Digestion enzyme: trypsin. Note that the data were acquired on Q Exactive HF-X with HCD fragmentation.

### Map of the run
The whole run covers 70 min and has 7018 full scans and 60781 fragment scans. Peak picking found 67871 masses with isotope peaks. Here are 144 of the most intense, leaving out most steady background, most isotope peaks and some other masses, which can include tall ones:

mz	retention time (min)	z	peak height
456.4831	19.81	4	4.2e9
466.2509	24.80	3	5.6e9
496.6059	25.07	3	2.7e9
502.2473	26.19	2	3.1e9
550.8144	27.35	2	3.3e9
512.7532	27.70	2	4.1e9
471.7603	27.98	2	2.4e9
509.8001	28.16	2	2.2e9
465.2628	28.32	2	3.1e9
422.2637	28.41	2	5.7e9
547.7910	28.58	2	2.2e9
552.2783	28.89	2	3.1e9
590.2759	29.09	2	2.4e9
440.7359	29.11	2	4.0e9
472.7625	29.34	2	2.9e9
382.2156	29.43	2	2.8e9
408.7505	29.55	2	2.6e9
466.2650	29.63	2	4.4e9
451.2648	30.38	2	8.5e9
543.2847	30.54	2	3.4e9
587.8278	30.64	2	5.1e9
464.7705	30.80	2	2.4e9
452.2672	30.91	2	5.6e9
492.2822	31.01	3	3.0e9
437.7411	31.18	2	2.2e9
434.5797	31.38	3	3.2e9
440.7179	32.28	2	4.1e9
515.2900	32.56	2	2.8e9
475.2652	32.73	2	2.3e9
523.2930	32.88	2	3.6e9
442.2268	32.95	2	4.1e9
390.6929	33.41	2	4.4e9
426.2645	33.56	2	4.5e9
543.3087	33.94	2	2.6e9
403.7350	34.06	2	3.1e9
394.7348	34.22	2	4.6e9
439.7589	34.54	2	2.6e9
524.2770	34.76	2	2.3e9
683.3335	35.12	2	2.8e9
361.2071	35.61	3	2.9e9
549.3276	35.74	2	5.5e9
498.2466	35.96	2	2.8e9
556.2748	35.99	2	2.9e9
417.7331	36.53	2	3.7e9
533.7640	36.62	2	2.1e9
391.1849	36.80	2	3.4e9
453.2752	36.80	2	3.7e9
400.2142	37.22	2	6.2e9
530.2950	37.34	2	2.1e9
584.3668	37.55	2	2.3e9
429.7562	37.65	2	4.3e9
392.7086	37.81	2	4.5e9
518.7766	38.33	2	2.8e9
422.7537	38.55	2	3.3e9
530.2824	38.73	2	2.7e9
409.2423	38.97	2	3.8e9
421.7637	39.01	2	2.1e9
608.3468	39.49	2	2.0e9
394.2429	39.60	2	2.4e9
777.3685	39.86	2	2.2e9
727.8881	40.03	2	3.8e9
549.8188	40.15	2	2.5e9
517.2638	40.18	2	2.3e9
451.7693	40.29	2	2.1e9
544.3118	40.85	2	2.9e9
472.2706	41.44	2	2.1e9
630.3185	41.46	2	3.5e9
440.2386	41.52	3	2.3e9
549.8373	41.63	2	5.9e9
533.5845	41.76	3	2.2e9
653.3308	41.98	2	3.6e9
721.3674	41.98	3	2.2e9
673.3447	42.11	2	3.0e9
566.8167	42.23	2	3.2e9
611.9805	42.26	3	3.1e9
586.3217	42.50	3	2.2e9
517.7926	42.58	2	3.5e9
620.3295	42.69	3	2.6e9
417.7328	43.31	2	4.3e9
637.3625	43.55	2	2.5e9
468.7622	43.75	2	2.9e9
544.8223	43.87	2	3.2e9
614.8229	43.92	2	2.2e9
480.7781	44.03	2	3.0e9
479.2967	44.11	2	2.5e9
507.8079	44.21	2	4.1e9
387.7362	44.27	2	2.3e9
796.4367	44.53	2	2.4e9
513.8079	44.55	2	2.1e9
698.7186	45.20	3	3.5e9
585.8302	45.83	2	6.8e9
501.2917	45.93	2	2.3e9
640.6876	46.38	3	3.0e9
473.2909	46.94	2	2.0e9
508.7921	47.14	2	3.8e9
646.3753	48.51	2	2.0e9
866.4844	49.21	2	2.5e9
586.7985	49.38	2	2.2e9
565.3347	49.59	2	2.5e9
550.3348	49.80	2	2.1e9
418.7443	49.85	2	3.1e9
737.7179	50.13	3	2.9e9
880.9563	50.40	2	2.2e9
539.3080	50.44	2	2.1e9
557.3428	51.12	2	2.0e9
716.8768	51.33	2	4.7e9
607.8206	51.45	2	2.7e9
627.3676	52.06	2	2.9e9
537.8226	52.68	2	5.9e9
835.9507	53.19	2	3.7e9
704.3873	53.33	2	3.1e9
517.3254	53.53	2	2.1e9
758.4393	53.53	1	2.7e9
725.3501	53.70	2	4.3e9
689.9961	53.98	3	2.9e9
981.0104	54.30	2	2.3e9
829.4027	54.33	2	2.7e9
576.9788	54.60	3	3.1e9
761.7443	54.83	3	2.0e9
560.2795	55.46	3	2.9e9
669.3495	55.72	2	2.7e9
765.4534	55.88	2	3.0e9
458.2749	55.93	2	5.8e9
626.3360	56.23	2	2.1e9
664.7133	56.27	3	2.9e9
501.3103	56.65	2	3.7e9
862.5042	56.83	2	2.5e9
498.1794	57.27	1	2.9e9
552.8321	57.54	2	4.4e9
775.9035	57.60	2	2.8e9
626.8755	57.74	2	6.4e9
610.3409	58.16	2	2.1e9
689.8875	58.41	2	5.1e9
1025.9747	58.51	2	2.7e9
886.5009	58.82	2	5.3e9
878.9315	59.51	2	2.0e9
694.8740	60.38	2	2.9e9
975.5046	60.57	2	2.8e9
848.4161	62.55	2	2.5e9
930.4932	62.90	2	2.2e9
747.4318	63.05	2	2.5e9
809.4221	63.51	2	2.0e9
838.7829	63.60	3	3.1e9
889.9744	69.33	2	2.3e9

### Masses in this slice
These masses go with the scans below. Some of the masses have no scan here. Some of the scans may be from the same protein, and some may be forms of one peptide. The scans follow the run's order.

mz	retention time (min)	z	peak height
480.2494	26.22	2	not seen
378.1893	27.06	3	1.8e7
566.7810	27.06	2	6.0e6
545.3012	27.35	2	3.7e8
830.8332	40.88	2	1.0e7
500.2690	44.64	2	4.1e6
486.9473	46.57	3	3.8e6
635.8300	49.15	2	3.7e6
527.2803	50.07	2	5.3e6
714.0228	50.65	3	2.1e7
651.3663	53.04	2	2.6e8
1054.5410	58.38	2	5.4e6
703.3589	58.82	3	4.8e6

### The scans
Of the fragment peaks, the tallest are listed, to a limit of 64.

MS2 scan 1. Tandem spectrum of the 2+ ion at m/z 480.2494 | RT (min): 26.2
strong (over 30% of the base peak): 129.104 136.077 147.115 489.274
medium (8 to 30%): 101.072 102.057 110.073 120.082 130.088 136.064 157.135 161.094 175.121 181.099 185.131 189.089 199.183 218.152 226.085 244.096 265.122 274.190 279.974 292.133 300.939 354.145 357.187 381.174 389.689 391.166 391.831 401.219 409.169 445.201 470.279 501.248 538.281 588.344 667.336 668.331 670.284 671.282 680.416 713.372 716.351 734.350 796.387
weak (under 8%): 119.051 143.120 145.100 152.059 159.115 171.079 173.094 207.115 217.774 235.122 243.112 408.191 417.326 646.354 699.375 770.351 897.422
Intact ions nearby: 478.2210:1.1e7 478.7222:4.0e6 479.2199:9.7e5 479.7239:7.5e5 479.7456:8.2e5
Fragment assignments: y1 +K = 147.12, y4 +VEN = 489.27, y5 +V = 588.34, b2 +EN = 244.10, y1-H2O = 129.10, y1-NH3 = 130.09, y6-NH3 = 699.38, b2-H2O = 226.09, b3-H2O = 354.15, a1 = 102.06, imm Q = 101.07
Putative peptide: ENQVVENK
Estimated confidence: good
Other candidates: none close

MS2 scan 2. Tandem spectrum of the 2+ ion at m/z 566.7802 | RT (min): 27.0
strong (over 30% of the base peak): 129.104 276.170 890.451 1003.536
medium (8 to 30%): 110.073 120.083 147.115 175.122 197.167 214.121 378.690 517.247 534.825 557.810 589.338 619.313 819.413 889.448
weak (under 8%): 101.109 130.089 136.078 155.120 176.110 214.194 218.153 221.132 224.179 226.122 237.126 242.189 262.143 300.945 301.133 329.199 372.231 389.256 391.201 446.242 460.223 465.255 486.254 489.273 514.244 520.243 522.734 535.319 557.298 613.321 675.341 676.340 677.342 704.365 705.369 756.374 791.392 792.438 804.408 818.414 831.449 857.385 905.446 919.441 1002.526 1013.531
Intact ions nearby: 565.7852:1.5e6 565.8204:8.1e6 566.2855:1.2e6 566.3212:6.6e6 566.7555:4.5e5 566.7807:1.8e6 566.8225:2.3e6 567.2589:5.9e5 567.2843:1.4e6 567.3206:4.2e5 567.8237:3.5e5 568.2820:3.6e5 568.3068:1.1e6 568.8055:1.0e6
Fragment assignments: y1 +R = 175.12, y2 +T = 276.17, y3 +N[Deamidated] = 391.20, y4 +E = 520.24, y5 +V = 619.31, y6 +H = 756.37, y6++ = 378.69, y7 +Y = 919.44, y7++ = 460.22, y8++ +N = 517.25, b2 +VN = 214.12, b4 +YH = 514.24, b5 +V = 613.32, b7 +EN[Deamidated] = 857.39, a4 = 486.25, imm H = 110.07, imm Y = 136.08
Putative peptide: VNYHVEN[Deamidated]TR
Estimated confidence: firm
Other candidates: none close

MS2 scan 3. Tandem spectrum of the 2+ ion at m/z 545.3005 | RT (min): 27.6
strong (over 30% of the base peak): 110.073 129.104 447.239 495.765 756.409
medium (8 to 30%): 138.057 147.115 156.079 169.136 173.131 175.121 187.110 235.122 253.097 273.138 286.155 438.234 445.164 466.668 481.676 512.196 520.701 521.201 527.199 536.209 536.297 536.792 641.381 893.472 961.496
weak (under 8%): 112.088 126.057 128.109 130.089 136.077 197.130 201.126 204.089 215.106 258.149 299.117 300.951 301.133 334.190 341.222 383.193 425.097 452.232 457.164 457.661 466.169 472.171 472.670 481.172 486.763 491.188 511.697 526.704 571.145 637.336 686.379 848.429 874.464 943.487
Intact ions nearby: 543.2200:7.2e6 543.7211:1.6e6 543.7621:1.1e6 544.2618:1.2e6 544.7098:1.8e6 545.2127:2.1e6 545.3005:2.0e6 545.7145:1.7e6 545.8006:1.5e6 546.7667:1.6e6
Fragment assignments: y1 +K = 147.12, y7 = 874.46, y8 +S = 961.50, b6 = 686.38, b8 +QE = 943.49, y1-H2O = 129.10, y1-NH3 = 130.09, y2-H2O = 258.15, prec-H2O++ = 536.30, prec-NH3++ = 536.79
Putative peptide: KSLDEIQEK
Estimated confidence: good
Other candidates: none close

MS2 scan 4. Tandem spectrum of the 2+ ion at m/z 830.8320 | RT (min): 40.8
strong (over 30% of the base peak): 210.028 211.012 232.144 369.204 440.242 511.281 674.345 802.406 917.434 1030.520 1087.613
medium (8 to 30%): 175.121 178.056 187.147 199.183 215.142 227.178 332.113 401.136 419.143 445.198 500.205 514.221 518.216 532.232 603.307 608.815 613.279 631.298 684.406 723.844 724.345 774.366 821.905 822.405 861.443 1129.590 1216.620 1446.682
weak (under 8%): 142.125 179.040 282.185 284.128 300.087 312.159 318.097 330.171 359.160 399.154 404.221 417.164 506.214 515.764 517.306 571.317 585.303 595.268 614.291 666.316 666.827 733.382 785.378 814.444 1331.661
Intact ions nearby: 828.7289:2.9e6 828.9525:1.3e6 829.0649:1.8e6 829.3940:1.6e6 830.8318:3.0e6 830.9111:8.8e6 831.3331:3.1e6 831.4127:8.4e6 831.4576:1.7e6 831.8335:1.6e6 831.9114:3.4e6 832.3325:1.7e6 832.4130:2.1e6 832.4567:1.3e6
Fragment assignments: no ion series assigned
Putative peptide: no confident match

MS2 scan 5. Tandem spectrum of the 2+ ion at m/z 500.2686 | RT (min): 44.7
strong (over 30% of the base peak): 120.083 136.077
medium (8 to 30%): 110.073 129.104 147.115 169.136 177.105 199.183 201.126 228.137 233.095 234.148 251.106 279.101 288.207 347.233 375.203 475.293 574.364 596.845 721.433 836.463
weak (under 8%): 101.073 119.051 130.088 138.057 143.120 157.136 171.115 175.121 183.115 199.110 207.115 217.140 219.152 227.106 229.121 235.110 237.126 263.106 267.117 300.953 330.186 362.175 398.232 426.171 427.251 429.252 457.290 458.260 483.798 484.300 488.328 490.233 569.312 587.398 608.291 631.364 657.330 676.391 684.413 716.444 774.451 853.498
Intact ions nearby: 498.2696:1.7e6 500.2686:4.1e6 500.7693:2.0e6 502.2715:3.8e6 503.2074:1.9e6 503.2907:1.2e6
Fragment assignments: y1 +K = 147.12, y2 +S = 234.15, y3 +I = 347.23, y4 +Q = 475.29, y5 +V = 574.36, y6 +F = 721.43, y7 +D = 836.46, b2 +YD = 279.10, b3 +F = 426.17, y1-H2O = 129.10, y1-NH3 = 130.09, a2 = 251.11, int. IS-H2O = 183.12, int. IS = 201.13, int. VQ = 228.14, int. DF-CO = 235.11, int. DF = 263.11, int. DFV = 362.18, int. DFVQ = 490.23, imm Q = 101.07, imm F = 120.08, imm Y = 136.08
Putative peptide: YDFVQISK
Estimated confidence: firm
Other candidates: none close

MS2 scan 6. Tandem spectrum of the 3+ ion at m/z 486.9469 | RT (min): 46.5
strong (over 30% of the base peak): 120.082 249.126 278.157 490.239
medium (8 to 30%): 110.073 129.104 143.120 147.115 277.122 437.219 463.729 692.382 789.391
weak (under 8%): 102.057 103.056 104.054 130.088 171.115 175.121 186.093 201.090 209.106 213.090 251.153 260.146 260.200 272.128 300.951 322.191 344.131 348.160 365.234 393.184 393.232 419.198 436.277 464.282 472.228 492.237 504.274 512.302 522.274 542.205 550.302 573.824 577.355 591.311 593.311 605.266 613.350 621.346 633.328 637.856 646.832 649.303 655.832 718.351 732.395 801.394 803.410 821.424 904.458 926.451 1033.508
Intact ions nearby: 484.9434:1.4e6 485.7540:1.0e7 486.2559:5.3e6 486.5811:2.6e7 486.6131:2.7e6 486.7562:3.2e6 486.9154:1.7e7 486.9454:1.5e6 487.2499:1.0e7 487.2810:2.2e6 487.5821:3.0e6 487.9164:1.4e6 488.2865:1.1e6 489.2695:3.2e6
Fragment assignments: y1 +R = 175.12, y5 = 633.33, y6 +V = 732.40, b5 = 512.30, b6 +T = 613.35, y9-NH3++ = 522.27, imm E = 102.06
Putative peptide: RAGINTIVELTDR at M+1
Estimated confidence: fair
Other candidates: none close

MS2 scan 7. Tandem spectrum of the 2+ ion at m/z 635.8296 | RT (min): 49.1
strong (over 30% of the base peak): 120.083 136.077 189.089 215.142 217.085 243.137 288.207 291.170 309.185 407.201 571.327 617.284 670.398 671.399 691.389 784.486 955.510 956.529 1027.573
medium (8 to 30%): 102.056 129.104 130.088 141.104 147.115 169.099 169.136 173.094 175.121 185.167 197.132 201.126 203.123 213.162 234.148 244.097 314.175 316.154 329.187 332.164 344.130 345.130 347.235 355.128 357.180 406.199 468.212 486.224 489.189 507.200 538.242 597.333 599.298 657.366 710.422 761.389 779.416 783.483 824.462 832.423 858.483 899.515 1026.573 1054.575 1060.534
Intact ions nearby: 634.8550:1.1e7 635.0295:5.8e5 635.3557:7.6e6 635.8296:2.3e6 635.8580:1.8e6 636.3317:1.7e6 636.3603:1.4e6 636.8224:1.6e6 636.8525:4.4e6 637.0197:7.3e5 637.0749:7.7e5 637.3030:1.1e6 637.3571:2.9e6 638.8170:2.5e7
Fragment assignments: y1 +K = 147.12, y2 +S = 234.15, y3 +L = 347.24, y5 +SY = 597.33, y6 +L = 710.42, y7 +N = 824.46, y8 +M = 955.51, y9 +V = 1054.58, b2 +SE = 217.09, b3 +V = 316.15, y1-H2O = 129.10, y1-NH3 = 130.09, a2 = 189.09, imm E = 102.06, imm Y = 136.08
Putative peptide: SEVMNLSYLSK
Estimated confidence: firm
Other candidates: none close

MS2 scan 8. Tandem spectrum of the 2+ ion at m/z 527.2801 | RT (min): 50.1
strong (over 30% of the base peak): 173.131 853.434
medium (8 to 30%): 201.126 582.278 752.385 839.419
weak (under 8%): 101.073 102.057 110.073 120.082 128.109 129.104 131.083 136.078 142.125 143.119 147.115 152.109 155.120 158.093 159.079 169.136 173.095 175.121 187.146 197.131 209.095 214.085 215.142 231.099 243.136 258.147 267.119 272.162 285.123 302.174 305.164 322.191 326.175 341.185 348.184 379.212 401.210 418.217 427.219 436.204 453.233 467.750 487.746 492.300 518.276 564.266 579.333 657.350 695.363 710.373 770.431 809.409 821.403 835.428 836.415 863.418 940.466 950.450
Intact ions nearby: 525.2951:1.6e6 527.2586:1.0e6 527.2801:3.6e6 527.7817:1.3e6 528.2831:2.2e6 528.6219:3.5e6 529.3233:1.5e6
Fragment assignments: y1 +R = 175.12, y2 +F = 322.19, y3 +G = 379.21, y4 +L = 492.30, y5 +S = 579.33, y6 +M = 710.37, y7 +E = 839.42, y8 +T = 940.47, b2 +LT = 215.14, y1-NH3 = 158.09, y2-NH3 = 305.16, y7-H2O = 821.40, b2-H2O = 197.13, b3-H2O = 326.18, a2 = 187.15, prec-H2O++ = 518.28, imm E = 102.06, imm F = 120.08
Putative peptide: LTEMSLGFR
Estimated confidence: firm
Other candidates: none close

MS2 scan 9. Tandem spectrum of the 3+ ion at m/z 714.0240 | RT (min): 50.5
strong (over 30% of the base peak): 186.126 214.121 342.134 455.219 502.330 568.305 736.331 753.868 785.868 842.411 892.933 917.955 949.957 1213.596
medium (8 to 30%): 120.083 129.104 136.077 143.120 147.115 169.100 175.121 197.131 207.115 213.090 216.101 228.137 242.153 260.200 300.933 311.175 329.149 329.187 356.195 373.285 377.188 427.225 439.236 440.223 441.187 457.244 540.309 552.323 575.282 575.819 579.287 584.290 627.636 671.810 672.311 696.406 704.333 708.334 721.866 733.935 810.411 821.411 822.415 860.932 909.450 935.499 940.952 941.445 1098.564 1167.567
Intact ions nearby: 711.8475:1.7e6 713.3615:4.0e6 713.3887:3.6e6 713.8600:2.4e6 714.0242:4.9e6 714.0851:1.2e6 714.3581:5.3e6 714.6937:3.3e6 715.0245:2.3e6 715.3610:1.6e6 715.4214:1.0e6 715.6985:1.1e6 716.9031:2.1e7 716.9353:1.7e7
Fragment assignments: y1 +K = 147.12, y3 +M[Oxidation]M[Oxidation] = 441.19, y11++ = 671.81, y12++ +E = 736.33, y13++ +V = 785.87, y14++ +I = 842.41, y15++ +T = 892.93, y16++ +N = 949.96, b3 +AGI = 242.15, b4 +N = 356.20, b5 +T = 457.24, y1-H2O = 129.10, y3-CH4SO = 377.19, y12-CH4SO++ = 704.33, y13-CH4SO++ = 753.87, y14-CH4SO++ = 810.41, y15-CH4SO++ = 860.93, y16-CH4SO++ = 917.96, y16-H2O++ = 940.95, y16-NH3++ = 941.45, b5-H2O = 439.24, b5-NH3 = 440.22, b6-H2O = 552.32, int. INT-H2O = 311.18, int. INT = 329.19, y11++ isotope = 672.31
Putative peptide: AGINTIVELTDRTEADM[Oxidation]M[Oxidation]K
Estimated confidence: good
Other candidates: none close

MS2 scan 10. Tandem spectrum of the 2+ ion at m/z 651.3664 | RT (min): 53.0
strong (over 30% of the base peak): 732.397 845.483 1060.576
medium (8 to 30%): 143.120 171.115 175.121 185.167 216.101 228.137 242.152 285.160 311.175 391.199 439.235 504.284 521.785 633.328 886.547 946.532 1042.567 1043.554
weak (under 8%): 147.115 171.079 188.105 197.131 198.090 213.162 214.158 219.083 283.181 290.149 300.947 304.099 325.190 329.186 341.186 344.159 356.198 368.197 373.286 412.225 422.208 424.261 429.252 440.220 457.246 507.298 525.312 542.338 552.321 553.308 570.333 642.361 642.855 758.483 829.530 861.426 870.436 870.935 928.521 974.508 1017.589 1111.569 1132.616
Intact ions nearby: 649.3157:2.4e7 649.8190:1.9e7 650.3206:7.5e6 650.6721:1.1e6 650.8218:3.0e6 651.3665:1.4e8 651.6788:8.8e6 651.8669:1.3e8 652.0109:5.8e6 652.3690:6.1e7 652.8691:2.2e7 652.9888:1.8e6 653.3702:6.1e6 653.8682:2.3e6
Against scan 9, this peptide measures about 838.33 Da lighter. Recurring here: scan 9's b3, b4 and b5.
Fragment assignments: y1 +R = 175.12, y2 +D = 290.15, y3 +T = 391.20, y4 +L = 504.28, y5 +E = 633.33, y6 +V = 732.40, y7 +I = 845.48, y8 +T = 946.53, y9 +N = 1060.58, b3 +AGI = 242.15, b4 +N = 356.20, b5 +T = 457.25, b6 +I = 570.33, y8-H2O = 928.52, y9-H2O = 1042.57, y9-NH3 = 1043.55, y9-H2O++ = 521.79, b5-H2O = 439.24, b5-NH3 = 440.22, b6-H2O = 552.32, b6-NH3 = 553.31, a3 = 214.16, a5 = 429.25, a6 = 542.34, prec-H2O++ = 642.36, prec-NH3++ = 642.86, int. IV-CO = 185.17, int. NT-CO = 188.11, int. NT-H2O = 198.09, int. IV = 213.16, int. NT = 216.10, int. IN = 228.14, int. INT-H2O = 311.18, int. INT = 329.19
Putative peptide: AGINTIVELTDR
Estimated confidence: firm
Other candidates: none close
Another precursor seems to contribute: GINMGAANSILIK [z=2] - y1 = 147.12, b2 = 171.12, b3 = 285.16, y3 = 373.29, y7 = 758.48, y8 = 829.53, y9 = 886.55, y10 = 1017.59

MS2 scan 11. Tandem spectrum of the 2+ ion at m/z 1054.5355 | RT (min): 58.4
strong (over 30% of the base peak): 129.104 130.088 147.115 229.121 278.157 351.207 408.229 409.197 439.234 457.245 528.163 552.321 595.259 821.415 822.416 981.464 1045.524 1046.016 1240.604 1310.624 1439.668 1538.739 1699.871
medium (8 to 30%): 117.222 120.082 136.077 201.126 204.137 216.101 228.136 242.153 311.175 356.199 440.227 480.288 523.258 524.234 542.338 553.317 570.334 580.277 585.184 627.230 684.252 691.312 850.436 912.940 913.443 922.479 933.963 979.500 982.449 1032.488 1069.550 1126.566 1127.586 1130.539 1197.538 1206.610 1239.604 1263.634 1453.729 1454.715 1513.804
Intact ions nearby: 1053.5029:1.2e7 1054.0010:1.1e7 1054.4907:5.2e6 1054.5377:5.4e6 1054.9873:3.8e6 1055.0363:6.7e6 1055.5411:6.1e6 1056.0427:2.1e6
Against scan 9, this peptide measures about 31.99 Da lighter. Shared peaks include that scan's b3, b4, b5 and y1. Moved by the same mass, divided by the ion's charge: scan 9's y3 to 409.20, y16++ to 933.96.
Fragment assignments: y1 +K = 147.12, y2 +M = 278.16, y3 +M = 409.20, y8 = 981.46, y10 +TD = 1197.54, y11 +L = 1310.62, y12 +E = 1439.67, y13 +V = 1538.74, y16++ +NTI = 933.96, b3 +AGI = 242.15, b4 +N = 356.20, b5 +T = 457.25, b6 +I = 570.33, b14 = 1513.80, b16 +AD = 1699.87, b16++ = 850.44, y1-H2O = 129.10, y1-NH3 = 130.09, b5-H2O = 439.23, b6-H2O = 552.32, a6 = 542.34, prec-H2O++ = 1045.52, prec-NH3++ = 1046.02, int. VE-CO = 201.13, int. NT = 216.10, int. IN = 228.14, int. VE = 229.12
Putative peptide: AGINTIVELTDRTEADMMK
Estimated confidence: firm
Other candidates: none close

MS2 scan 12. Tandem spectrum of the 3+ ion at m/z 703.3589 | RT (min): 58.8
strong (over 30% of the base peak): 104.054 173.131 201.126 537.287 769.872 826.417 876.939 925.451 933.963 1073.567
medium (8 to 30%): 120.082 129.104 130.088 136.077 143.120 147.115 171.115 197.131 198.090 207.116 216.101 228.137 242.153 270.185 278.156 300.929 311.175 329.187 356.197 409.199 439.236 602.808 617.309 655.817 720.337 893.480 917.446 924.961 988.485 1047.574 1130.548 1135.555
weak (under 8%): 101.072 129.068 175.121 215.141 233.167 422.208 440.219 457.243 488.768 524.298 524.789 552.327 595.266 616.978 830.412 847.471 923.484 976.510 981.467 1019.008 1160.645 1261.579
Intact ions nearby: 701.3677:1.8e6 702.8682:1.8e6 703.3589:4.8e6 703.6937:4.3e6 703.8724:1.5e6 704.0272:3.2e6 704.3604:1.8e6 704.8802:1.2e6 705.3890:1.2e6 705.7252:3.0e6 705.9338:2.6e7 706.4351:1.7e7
Same neutral mass as scan 11, at another charge and at about the same time. The peaks in common include scan 11's b3, b4, b5, y1, y2, y3, y8 and y16++.
Fragment assignments: y1 +K = 147.12, y2 +M = 278.16, y3 +M = 409.20, y5 +AD = 595.27, y8 +RTE = 981.47, y11++ +LTD = 655.82, y12++ +E = 720.34, y13++ +V = 769.87, y14++ +I = 826.42, y15++ +T = 876.94, y16++ +N = 933.96, y18++ +GI = 1019.01, b2 +AG = 129.07, b3 +I = 242.15, b4 +N = 356.20, b5 +T = 457.24, y1-H2O = 129.10, y1-NH3 = 130.09, y16-H2O++ = 924.96, y16-NH3++ = 925.45, b5-H2O = 439.24, b5-NH3 = 440.22, a2 = 101.07, int. GI-CO = 143.12, int. GI = 171.12, int. TI-H2O = 197.13, int. NT-H2O = 198.09, int. TI = 215.14, int. NT = 216.10, int. IN = 228.14, int. INT-H2O = 311.18, int. INT = 329.19, imm M = 104.05
Putative peptide: AGINTIVELTDRTEADMMK
Estimated confidence: firm
Other candidates: none close

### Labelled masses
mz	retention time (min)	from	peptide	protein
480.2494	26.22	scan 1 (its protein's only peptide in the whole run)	ENQVVENK	DUF916 and DUF3324 domain-containing protein (A0AAW9JX52) (rests on one peptide)
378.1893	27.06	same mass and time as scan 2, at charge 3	VNYHVEN[Deamidated]TR	rpoA
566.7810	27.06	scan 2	VNYHVEN[Deamidated]TR	rpoA
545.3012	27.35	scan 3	KSLDEIQEK	rpoA
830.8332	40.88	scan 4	unknown	-
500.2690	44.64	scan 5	YDFVQISK	LytTR family transcriptional regulator (A0AB35G1L8)
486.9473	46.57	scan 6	RAGINTIVELTDR at M+1 (uncertain)	rpoA, if the peptide is right
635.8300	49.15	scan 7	SEVMNLSYLSK	LytTR family transcriptional regulator (A0AB35G1L8)
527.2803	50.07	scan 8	LTEMSLGFR	rpoA
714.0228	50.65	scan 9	AGINTIVELTDRTEADM[Oxidation]M[Oxidation]K	rpoA
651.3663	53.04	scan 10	AGINTIVELTDR	rpoA
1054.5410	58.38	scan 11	AGINTIVELTDRTEADMMK	rpoA
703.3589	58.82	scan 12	AGINTIVELTDRTEADMMK	rpoA

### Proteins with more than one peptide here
- Scans 2, 3, 8, 9, 10, 11 and 12: 5 peptides of DNA-directed RNA polymerase subunit alpha (rpoA, A0AB35G077). These scans cover residues 176-184, 269-287 and 294-311 of its 314 residues. Scan 6 may belong here too.
- Scans 5 and 7: 2 peptides of LytTR family transcriptional regulator (KII88_09250, A0AB35G1L8). These scans cover residues 95-113 of its 155 residues.